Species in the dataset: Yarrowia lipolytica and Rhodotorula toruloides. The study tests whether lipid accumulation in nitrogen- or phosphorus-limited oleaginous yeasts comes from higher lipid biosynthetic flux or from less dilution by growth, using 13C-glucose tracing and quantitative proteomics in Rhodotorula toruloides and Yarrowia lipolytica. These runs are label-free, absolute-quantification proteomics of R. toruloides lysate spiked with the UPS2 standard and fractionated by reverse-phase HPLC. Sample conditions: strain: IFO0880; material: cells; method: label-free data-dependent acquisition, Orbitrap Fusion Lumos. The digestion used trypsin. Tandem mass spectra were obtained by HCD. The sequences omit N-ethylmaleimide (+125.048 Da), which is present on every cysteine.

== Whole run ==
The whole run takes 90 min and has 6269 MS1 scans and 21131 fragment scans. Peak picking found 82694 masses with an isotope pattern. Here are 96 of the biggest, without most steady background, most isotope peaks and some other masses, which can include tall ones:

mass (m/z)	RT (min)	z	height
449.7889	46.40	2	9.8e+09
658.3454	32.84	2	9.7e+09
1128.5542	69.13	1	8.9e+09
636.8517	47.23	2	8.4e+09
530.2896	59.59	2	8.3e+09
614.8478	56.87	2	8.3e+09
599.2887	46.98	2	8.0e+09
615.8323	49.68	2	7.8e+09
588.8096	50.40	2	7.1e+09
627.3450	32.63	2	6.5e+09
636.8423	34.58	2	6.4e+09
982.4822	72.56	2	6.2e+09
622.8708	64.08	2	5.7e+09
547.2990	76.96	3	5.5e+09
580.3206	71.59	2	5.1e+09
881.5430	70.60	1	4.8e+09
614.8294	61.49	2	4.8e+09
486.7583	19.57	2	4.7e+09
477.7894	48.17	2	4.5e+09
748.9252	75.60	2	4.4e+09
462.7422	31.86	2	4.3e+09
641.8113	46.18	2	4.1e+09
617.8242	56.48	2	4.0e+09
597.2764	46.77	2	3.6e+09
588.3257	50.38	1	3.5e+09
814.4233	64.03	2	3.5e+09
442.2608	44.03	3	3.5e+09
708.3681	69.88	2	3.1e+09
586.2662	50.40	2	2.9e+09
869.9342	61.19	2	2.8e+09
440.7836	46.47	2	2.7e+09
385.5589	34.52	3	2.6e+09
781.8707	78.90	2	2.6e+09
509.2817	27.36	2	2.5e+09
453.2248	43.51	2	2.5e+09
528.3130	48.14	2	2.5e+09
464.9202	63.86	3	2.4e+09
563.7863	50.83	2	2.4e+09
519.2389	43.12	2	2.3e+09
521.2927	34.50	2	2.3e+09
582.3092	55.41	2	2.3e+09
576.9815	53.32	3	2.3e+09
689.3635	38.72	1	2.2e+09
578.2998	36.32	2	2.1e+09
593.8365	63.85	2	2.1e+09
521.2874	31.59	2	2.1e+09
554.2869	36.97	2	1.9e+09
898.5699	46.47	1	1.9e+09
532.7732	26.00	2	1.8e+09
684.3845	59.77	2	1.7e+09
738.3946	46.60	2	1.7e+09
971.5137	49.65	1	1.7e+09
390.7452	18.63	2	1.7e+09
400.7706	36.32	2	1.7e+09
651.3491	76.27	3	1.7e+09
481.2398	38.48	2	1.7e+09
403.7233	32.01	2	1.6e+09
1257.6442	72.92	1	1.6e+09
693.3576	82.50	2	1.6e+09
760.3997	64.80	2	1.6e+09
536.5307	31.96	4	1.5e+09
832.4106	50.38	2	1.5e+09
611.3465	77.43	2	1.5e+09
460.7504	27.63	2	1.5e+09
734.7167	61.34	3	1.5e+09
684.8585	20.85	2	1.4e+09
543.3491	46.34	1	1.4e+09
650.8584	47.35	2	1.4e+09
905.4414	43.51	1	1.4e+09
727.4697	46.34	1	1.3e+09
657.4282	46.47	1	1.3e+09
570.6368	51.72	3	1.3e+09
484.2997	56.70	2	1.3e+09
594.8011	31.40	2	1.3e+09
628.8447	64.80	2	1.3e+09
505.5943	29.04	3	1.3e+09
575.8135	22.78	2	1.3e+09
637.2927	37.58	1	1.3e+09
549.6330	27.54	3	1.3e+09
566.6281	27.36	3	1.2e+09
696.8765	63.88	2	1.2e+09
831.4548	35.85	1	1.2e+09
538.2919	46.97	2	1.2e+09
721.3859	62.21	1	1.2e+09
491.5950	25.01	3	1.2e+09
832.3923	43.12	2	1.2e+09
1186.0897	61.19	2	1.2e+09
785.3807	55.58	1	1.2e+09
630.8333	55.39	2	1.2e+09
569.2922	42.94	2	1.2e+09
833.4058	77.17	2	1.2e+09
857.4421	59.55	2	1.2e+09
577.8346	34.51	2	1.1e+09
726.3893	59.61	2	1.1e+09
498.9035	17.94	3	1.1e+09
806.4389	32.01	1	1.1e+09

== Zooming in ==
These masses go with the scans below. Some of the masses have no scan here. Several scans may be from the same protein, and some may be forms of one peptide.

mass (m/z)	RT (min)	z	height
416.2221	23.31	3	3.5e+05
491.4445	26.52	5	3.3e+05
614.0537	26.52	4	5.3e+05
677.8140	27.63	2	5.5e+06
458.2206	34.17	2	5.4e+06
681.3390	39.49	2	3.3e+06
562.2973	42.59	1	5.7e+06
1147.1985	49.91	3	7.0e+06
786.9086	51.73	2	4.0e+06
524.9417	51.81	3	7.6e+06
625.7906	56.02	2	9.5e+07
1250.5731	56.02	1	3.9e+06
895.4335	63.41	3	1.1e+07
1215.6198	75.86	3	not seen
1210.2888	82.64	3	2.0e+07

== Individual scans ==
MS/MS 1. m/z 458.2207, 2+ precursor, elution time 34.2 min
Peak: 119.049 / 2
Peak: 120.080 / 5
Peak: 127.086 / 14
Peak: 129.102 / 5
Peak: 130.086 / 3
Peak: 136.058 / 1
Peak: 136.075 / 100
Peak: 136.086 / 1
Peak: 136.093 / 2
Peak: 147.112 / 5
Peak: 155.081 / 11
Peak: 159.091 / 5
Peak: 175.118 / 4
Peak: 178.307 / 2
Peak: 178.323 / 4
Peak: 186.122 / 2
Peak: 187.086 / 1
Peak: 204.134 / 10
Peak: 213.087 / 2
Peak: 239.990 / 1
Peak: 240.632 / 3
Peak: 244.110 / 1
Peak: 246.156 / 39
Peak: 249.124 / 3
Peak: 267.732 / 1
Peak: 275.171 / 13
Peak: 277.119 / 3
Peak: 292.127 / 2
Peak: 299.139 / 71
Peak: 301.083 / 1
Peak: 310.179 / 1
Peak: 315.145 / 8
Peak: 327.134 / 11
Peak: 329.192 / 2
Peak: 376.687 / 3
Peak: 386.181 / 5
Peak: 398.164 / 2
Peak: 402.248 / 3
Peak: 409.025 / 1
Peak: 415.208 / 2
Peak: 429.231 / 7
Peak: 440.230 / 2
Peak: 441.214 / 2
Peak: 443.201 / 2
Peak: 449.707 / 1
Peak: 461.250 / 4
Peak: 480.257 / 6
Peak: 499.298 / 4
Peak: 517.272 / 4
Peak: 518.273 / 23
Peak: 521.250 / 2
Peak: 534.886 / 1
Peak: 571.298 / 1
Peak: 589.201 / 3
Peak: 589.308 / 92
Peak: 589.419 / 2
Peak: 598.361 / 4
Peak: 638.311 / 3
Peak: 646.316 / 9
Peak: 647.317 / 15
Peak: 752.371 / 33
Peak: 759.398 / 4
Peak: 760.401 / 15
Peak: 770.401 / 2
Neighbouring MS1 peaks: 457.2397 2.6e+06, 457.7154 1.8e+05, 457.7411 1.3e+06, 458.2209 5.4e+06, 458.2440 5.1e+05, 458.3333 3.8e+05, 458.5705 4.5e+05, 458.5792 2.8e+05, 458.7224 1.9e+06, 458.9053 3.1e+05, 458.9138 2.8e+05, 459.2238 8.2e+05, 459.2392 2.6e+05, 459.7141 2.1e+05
Likeliest peptide: YYAGWAGK - confident
Fragment ions: 147.112 (y1) | 204.134 (y2) | 275.171 (y3) | 461.250 (y4) | 518.273 (y5) | 589.308 (y6) | 752.371 (y7) | 376.687 (y7++) | 327.134 (b2) | 129.102 (y1-H2O) | 130.086 (y1-NH3) | 186.122 (y2-H2O) | 299.139 (a2) | 449.707 (parent-NH3++) | 244.110 (int GW) | 292.127 (int YAG) | 315.145 (int AGW) | 386.181 (int AGWA) | 136.075 (Y immonium) | 159.091 (W immonium)

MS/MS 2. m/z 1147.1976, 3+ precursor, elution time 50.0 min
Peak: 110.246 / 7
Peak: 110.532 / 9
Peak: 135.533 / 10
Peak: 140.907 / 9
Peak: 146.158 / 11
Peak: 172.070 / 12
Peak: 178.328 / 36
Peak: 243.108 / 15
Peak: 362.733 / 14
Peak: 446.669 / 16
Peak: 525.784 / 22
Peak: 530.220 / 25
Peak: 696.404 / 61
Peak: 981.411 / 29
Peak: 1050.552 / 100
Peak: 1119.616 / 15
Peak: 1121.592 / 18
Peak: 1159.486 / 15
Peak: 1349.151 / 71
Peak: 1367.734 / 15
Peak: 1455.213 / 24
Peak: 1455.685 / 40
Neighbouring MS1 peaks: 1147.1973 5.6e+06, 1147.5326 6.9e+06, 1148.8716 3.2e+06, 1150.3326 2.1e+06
Likeliest peptide: NGASAEPDPPGFNHSEDPSPTAAAAPQEPPANIGK via the M+1 peak - tentative
Fragment ions: 696.404 (y7) | 1050.552 (y10) | 525.784 (y10++) | 1121.592 (y11) | 1349.151 (y27++) | 1455.213 (y29++) | 172.070 (b2) | 243.108 (b3) | 530.220 (b6) | 1159.486 (b24++)

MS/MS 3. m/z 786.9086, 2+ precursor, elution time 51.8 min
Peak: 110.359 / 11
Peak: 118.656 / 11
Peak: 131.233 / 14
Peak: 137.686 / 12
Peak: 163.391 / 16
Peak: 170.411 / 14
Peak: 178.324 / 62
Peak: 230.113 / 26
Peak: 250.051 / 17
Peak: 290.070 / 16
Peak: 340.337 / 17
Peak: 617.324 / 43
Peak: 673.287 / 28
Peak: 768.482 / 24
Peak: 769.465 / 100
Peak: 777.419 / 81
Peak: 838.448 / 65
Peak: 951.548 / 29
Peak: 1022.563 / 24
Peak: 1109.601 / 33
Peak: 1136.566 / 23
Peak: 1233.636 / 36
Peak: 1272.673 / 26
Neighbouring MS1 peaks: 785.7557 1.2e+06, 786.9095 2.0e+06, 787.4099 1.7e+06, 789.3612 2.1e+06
Likeliest peptide: SAAAYSALGIVEHQR - fairly confident
Fragment ions: 838.448 (y7) | 951.548 (y8) | 1022.563 (y9) | 1109.601 (y10) | 1272.673 (y11) | 230.113 (b3)

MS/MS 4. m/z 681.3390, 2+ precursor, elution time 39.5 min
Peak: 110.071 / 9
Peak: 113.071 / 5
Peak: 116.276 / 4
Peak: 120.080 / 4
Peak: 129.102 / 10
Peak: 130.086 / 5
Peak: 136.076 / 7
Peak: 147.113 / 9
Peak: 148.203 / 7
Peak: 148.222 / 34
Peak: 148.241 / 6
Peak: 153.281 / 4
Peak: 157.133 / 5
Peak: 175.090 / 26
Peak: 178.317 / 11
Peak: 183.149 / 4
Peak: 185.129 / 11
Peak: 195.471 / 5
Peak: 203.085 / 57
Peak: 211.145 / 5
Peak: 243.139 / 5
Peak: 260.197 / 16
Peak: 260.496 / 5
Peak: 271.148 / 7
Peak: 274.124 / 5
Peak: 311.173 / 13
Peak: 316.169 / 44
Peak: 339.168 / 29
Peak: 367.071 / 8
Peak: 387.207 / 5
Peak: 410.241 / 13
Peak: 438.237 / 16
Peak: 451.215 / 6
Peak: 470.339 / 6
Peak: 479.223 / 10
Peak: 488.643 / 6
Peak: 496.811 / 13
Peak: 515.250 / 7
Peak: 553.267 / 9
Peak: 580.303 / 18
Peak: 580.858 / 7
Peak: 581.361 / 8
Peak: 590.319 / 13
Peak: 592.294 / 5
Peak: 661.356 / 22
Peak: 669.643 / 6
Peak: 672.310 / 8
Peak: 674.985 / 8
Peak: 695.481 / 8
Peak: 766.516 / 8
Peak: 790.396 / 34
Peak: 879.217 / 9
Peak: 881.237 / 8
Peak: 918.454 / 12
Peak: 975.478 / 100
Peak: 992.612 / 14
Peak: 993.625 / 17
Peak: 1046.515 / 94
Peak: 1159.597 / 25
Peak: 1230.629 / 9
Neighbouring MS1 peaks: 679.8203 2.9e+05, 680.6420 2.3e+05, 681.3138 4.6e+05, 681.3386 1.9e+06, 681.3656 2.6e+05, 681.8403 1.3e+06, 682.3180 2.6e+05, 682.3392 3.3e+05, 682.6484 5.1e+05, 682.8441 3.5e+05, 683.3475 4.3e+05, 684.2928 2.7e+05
Likeliest peptide: MALAGQEASQDLK - confident
Fragment ions: 147.113 (y1) | 260.197 (y2) | 590.319 (y5) | 661.356 (y6) | 790.396 (y7) | 918.454 (y8) | 975.478 (y9) | 1046.515 (y10) | 1159.597 (y11) | 580.303 (y11++) | 1230.629 (y12) | 203.085 (b2) | 316.169 (b3) | 387.207 (b4) | 129.102 (y1-H2O) | 130.086 (y1-NH3) | 451.215 (y8-NH3++) | 515.250 (y10-NH3++) | 175.090 (a2) | 157.133 (int AL-CO) | 185.129 (int AL)

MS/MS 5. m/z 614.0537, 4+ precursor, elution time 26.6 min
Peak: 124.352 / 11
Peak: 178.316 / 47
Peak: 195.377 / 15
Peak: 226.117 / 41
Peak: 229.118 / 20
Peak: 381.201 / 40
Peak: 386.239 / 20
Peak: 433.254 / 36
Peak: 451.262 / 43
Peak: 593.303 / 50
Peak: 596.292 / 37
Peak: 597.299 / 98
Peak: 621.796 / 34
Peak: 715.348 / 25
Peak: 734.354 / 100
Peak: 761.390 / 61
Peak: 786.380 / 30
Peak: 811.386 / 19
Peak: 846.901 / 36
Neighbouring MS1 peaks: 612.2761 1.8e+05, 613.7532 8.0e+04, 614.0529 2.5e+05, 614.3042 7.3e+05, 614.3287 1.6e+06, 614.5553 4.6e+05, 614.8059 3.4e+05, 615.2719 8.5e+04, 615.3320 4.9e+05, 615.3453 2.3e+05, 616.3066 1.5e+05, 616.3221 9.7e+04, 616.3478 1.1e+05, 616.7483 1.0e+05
Likeliest peptide: RKWDEPQSQSPQPGAPAPPDHK - fairly confident
Fragment ions: 593.303 (y5) | 761.390 (y7) | 381.201 (y7++) | 715.348 (b5) | 621.796 (b10++) | 734.354 (b12++) | 811.386 (b14++) | 846.901 (b15++) | 597.299 (b16+++) | 226.117 (int PQ)

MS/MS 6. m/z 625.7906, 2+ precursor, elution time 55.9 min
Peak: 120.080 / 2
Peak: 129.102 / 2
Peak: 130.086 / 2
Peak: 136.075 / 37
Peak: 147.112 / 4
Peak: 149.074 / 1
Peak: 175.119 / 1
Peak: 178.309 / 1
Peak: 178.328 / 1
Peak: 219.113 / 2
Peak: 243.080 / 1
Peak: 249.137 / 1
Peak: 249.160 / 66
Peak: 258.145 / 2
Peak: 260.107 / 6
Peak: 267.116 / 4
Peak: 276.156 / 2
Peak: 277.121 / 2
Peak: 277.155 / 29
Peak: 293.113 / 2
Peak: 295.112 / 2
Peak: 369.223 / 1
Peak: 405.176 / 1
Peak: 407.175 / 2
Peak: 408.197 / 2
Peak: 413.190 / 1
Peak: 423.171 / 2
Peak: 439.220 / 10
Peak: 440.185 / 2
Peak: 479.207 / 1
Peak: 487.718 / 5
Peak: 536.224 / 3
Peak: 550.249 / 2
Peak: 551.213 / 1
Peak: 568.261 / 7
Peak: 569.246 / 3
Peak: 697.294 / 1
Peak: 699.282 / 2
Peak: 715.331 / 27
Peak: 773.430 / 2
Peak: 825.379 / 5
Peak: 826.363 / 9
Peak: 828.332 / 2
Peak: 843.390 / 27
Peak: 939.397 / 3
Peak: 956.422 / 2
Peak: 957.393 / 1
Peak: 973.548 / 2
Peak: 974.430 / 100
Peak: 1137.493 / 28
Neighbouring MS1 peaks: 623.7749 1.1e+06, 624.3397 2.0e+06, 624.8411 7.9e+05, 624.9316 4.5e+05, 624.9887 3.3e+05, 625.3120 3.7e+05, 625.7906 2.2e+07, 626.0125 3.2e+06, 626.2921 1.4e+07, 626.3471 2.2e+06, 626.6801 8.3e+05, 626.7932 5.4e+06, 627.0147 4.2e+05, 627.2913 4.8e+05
Likeliest peptide: LYMQFEYEK - confident
Fragment ions: 147.112 (y1) | 276.156 (y2) | 439.220 (y3) | 568.261 (y4) | 715.331 (y5) | 843.390 (y6) | 974.430 (y7) | 487.718 (y7++) | 1137.493 (y8) | 569.246 (y8++) | 277.155 (b2) | 408.197 (b3) | 129.102 (y1-H2O) | 130.086 (y1-NH3) | 258.145 (y2-H2O) | 550.249 (y4-H2O) | 825.379 (y6-H2O) | 826.363 (y6-NH3) | 413.190 (y6-H2O++) | 956.422 (y7-H2O) | 479.207 (y7-NH3++) | 249.160 (a2) | 260.107 (int MQ) | 267.116 (int YM-CO) | 277.121 (int FE) | 293.113 (int EY) | 295.112 (int YM) | 405.176 (int QFE) | 407.175 (int MQF) | 423.171 (int YMQ) | 440.185 (int FEY) | 120.080 (F immonium) | 136.075 (Y immonium)

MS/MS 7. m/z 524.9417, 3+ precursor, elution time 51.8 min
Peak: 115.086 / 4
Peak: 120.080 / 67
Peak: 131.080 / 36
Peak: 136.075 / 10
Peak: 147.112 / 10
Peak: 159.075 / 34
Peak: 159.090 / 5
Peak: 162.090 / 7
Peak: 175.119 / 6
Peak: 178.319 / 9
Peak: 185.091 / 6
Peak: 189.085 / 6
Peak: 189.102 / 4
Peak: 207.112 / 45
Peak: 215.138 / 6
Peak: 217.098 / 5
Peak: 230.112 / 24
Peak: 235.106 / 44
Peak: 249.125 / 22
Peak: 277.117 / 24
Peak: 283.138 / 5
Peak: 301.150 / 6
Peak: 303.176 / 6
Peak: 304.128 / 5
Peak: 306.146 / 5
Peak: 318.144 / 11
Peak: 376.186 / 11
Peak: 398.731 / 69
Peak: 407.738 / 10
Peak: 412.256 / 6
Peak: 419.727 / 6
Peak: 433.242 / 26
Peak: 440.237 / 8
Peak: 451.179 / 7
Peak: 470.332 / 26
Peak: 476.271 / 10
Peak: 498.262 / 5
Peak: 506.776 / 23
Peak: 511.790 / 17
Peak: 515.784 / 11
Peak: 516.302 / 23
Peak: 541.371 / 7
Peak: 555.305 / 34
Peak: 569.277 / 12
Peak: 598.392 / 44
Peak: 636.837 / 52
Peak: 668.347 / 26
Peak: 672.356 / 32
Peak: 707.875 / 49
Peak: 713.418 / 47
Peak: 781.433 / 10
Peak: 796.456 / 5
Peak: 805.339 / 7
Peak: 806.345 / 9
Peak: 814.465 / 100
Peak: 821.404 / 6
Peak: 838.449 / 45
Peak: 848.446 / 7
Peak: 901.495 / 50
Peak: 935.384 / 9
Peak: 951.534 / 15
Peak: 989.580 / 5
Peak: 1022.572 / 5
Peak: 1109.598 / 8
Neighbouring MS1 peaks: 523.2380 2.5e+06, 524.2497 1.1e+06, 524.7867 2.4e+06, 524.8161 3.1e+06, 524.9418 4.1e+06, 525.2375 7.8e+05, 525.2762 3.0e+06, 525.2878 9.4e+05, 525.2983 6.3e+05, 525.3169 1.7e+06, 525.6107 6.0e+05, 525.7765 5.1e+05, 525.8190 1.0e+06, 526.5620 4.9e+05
The same neutral mass as scan 3, at another charge and at about the same time. Recurring here: scan 3's b3, y7, y8, y9 and y10.
Likeliest peptide: SAAAYSALGIVEHQR - confident
Fragment ions: 175.119 (y1) | 303.176 (y2) | 440.237 (y3) | 569.277 (y4) | 668.347 (y5) | 781.433 (y6) | 838.449 (y7) | 419.727 (y7++) | 951.534 (y8) | 476.271 (y8++) | 1022.572 (y9) | 511.790 (y9++) | 1109.598 (y10) | 555.305 (y10++) | 636.837 (y11++) | 672.356 (y12++) | 707.875 (y13++) | 159.075 (b2) | 230.112 (b3) | 301.150 (b4) | 283.138 (b4-H2O) | 131.080 (a2) | 306.146 (int AAY) | 136.075 (Y immonium)
Looks chimeric with: FSTDGAPLLK [z=2] - 147.112 (y1) | 235.106 (b2) | 451.179 (b4) | 470.332 (y4) | 541.371 (y5) | 598.392 (y6) | 713.418 (y7) | 814.465 (y8) | 901.495 (y9)

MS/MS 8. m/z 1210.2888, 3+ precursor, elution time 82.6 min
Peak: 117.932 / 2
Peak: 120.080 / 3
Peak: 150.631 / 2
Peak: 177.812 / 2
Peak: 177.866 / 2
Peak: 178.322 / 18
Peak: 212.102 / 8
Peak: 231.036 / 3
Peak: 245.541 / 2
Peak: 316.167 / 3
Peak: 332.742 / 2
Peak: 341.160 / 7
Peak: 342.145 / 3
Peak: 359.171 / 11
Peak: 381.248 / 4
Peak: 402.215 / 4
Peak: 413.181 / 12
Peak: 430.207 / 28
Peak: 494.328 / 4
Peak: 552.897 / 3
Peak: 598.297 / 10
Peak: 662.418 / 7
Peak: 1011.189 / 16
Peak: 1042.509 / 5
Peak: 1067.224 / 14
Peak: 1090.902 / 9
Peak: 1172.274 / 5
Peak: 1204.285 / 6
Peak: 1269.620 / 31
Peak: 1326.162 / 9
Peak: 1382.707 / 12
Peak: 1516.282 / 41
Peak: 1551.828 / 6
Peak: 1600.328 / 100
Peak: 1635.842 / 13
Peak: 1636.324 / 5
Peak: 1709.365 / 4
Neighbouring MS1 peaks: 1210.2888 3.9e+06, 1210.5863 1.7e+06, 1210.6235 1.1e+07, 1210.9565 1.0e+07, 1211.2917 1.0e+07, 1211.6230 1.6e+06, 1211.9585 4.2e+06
Likeliest peptide: NPFAPAPGIIIPQTQPKPEPGPSMNELASNAFAAR - fairly confident
Fragment ions: 1042.509 (y20++) | 1269.620 (y24++) | 1326.162 (y25++) | 1382.707 (y26++) | 1516.282 (y29++) | 1600.328 (y31++) | 1635.842 (y32++) | 1090.902 (y32+++) | 1709.365 (y33++) | 1172.274 (y34+++) | 212.102 (b2) | 359.171 (b3) | 430.207 (b4) | 598.297 (b6) | 341.160 (b3-H2O) | 342.145 (b3-NH3) | 413.181 (b4-NH3) | 402.215 (a4) | 1204.285 (parent-H2O+++) | 316.167 (int PFA) | 381.248 (int PGII) | 494.328 (int PGIII) | 120.080 (F immonium)

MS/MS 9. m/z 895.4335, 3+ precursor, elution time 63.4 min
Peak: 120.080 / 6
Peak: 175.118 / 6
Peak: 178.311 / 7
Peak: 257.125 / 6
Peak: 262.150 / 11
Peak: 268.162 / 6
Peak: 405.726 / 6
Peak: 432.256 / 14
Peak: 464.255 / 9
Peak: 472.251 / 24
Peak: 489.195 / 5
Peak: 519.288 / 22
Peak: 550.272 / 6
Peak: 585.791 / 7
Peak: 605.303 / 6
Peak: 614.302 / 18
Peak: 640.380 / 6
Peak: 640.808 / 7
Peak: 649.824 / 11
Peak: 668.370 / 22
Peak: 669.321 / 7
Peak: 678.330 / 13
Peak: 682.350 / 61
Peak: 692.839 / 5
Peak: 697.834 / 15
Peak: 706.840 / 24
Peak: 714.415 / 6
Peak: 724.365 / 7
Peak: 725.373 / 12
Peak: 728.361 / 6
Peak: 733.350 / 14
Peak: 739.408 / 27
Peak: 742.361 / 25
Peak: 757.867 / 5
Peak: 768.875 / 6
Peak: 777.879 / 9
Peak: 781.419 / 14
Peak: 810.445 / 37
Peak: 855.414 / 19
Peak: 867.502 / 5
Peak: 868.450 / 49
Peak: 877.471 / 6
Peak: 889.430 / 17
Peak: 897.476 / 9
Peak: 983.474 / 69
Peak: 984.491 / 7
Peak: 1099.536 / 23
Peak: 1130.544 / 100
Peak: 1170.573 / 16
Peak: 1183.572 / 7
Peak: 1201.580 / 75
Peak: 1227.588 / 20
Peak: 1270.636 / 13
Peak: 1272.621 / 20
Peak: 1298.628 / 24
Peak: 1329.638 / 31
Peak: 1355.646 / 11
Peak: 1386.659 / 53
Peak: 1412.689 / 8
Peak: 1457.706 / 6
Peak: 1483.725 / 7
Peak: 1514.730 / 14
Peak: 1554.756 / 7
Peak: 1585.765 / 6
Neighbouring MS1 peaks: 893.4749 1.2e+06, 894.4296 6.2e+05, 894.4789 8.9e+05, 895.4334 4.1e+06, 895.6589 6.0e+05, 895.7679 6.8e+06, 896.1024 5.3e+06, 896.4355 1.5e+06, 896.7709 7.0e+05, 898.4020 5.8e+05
Likeliest peptide: VRTDPVAASSDAGAGGAAFDSVYSGLSR - confident
Fragment ions: 175.118 (y1) | 262.150 (y2) | 432.256 (y4) | 519.288 (y5) | 682.350 (y6) | 781.419 (y7) | 868.450 (y8) | 983.474 (y9) | 1130.544 (y10) | 1201.580 (y11) | 1272.621 (y12) | 1329.638 (y13) | 1386.659 (y14) | 1457.706 (y15) | 1514.730 (y16) | 757.867 (y16++) | 1585.765 (y17) | 472.251 (b4) | 668.370 (b6) | 739.408 (b7) | 810.445 (b8) | 405.726 (b8++) | 897.476 (b9) | 1099.536 (b11) | 550.272 (b11++) | 1170.573 (b12) | 585.791 (b12++) | 1227.588 (b13) | 614.302 (b13++) | 1298.628 (b14) | 649.824 (b14++) | 1355.646 (b15) | 678.330 (b15++) | 1412.689 (b16) | 706.840 (b16++) | 1483.725 (b17) | 742.361 (b17++) | 1554.756 (b18) | 777.879 (b18++) | 1183.572 (y11-H2O) | 120.080 (b2-NH3++) | 640.808 (b14-H2O++) | 669.321 (b15-H2O++) | 697.834 (b16-H2O++) | 733.350 (b17-H2O++) | 768.875 (b18-H2O++) | 640.380 (a6) | 1270.636 (a14) | 889.430 (parent-H2O+++) | 257.125 (int AGAG)

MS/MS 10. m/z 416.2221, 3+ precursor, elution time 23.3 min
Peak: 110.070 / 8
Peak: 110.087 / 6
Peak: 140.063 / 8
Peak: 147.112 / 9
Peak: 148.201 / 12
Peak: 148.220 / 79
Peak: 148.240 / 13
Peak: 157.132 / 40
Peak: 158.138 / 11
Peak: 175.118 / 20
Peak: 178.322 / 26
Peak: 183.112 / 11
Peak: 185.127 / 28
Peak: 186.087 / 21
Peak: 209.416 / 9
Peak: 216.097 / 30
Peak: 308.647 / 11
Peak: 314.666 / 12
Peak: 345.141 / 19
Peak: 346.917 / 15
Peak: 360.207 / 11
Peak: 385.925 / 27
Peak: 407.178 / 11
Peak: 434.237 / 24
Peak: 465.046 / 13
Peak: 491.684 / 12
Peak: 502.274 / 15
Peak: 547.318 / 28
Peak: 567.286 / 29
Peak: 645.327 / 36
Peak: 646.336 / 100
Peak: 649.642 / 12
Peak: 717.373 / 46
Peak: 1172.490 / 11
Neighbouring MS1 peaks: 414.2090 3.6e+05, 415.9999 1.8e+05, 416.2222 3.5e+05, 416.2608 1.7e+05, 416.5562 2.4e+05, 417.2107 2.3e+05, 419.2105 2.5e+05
Likeliest peptide: no reliable match

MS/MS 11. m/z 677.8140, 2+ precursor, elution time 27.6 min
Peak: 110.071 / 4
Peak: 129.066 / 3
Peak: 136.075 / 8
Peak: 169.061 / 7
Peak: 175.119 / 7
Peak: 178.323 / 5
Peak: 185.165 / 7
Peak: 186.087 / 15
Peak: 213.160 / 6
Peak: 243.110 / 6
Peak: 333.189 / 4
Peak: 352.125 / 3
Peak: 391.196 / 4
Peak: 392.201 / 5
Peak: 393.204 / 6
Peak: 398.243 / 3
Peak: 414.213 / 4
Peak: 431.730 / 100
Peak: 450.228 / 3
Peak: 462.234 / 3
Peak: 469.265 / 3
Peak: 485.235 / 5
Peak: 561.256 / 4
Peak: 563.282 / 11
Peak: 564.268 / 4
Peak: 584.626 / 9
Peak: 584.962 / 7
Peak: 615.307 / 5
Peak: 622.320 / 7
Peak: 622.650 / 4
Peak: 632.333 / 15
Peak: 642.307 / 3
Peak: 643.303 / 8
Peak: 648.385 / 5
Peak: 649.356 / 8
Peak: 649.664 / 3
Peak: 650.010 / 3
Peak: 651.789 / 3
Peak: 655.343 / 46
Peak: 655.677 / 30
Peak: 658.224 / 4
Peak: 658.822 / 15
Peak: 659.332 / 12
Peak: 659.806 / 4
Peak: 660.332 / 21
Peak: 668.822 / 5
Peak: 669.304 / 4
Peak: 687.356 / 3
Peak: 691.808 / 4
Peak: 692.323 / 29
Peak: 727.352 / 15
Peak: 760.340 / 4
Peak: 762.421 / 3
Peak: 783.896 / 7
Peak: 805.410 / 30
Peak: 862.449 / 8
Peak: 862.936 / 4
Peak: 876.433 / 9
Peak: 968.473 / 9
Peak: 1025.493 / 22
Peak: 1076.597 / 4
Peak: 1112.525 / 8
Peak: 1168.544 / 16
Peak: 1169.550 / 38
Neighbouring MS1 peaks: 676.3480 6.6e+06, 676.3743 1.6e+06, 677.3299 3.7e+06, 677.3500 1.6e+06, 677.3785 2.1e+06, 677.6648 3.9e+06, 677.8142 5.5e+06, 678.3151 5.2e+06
Likeliest peptide: GQGSGYIETETGR - confident
Fragment ions: 175.119 (y1) | 333.189 (y3) | 462.234 (y4) | 563.282 (y5) | 692.323 (y6) | 805.410 (y7) | 968.473 (y8) | 1025.493 (y9) | 1112.525 (y10) | 1169.550 (y11) | 186.087 (b2) | 243.110 (b3) | 169.061 (b2-NH3) | 669.304 (parent-NH3++) | 136.075 (Y immonium)

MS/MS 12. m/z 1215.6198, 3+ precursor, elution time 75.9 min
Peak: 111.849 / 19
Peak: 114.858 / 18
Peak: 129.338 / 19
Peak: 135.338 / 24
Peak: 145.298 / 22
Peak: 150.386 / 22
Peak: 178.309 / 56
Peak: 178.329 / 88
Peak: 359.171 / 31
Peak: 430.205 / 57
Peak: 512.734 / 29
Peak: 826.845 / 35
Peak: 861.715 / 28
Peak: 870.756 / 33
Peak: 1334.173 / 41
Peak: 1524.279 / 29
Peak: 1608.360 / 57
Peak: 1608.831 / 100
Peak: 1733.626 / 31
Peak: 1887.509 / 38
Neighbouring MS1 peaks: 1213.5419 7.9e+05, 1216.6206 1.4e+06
Compared with scan 8, the neutral mass is about 15.99 Da heavier. Shared peaks include scan 8's b3 and b4. Shifted by that mass, divided by the ion's charge: scan 8's y25++ to 1334.173, y29++ to 1524.279.
Likeliest peptide: NPFAPAPGIIIPQTQPKPEPGPSM(ox)NELASNAFAAR - tentative
Fragment ions: 1334.173 (y25++) | 1524.279 (y29++) | 1608.360 (y31++) | 359.171 (b3) | 430.205 (b4)

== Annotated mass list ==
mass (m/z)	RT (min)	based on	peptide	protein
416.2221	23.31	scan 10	not assigned	-
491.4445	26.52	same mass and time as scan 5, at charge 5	RKWDEPQSQSPQPGAPAPPDHK	BY PROTMAP: gi|472580302|gb|EMS18118.1| KH domain protein [Rhodosporidium toruloides NP11] gi|647394248|emb|CDR35476.1| RHTO0S01e00100g1_1 [Rhodosporidium toruloides] (A0A0K3CL08)
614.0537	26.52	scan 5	RKWDEPQSQSPQPGAPAPPDHK	BY PROTMAP: gi|472580302|gb|EMS18118.1| KH domain protein [Rhodosporidium toruloides NP11] gi|647394248|emb|CDR35476.1| RHTO0S01e00100g1_1 [Rhodosporidium toruloides] (A0A0K3CL08)
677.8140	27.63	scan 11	GQGSGYIETETGR	BY PROTMAP: gi|472580302|gb|EMS18118.1| KH domain protein [Rhodosporidium toruloides NP11] gi|647394248|emb|CDR35476.1| RHTO0S01e00100g1_1 [Rhodosporidium toruloides] (A0A0K3CL08)
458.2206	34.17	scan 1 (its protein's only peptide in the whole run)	YYAGWAGK	BY PROTMAP: gi|472581701|gb|EMS19424.1| aldehyde dehydrogenase, mitochondrial [Rhodosporidium toruloides NP11] gi|647398335|emb|CDR42149.1| RHTO0S06e10352g1_1 [Rhodosporidium toruloides] (A0A0K3CCJ4) (rests on one peptide)
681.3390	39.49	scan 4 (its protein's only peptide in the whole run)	MALAGQEASQDLK	Quinonprotein alcohol dehydrogenase-like superfamily (A0A0K3C681) (rests on one peptide)
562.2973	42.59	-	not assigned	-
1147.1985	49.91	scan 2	NGASAEPDPPGFNHSEDPSPTAAAAPQEPPANIGK via the M+1 peak (uncertain)	PLD phosphodiesterase domain-containing protein (A0A2T0A0C4), if the peptide is right
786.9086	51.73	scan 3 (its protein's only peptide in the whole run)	SAAAYSALGIVEHQR	Cell division control protein 16 (A0A0K3CF90) (rests on one peptide)
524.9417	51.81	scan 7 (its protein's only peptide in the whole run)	SAAAYSALGIVEHQR	Cell division control protein 16 (A0A0K3CF90) (rests on one peptide)
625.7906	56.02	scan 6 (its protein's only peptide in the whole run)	LYMQFEYEK	BY PROTMAP: gi|472587347|gb|EMS24846.1| acyltransferase domain-containing protein [Rhodosporidium toruloides NP11] gi|647401276|emb|CDR47404.1| RHTO0S14e03202g1_1 [Rhodosporidium toruloides] (A0A0K3CAC5) (rests on one peptide)
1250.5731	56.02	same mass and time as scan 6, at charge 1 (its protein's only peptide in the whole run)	LYMQFEYEK	BY PROTMAP: gi|472587347|gb|EMS24846.1| acyltransferase domain-containing protein [Rhodosporidium toruloides NP11] gi|647401276|emb|CDR47404.1| RHTO0S14e03202g1_1 [Rhodosporidium toruloides] (A0A0K3CAC5) (rests on one peptide)
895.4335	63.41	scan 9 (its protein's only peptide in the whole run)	VRTDPVAASSDAGAGGAAFDSVYSGLSR	BY PROTMAP: gi|342319140|gb|EGU11091.1| putative Clathrin-coated vesicle protein [Rhodotorula glutinis ATCC 204091] (A0A0K3C9Z6) (rests on one peptide)
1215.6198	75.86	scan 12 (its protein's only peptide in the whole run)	NPFAPAPGIIIPQTQPKPEPGPSM(ox)NELASNAFAAR (uncertain)	BY PROTMAP: gi|342320129|gb|EGU12072.1| ENTH domain-containing protein [Rhodotorula glutinis ATCC 204091] (A0A0K3CG07), if the peptide is right (rests on one peptide)
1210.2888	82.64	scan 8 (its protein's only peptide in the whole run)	NPFAPAPGIIIPQTQPKPEPGPSMNELASNAFAAR	BY PROTMAP: gi|342320129|gb|EGU12072.1| ENTH domain-containing protein [Rhodotorula glutinis ATCC 204091] (A0A0K3CG07) (rests on one peptide)

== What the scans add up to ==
- Scans 5 and 11: 2 peptides of BY PROTMAP: gi|472580302|gb|EMS18118.1| KH domain protein [Rhodosporidium toruloides NP11] gi|647394248|emb|CDR35476.1| RHTO0S01e00100g1_1 [Rhodosporidium toruloides] (FGENESH: predicted gene_10.341, A0A0K3CL08). These scans cover residues 5-26 and 262-274 of its 475 residues.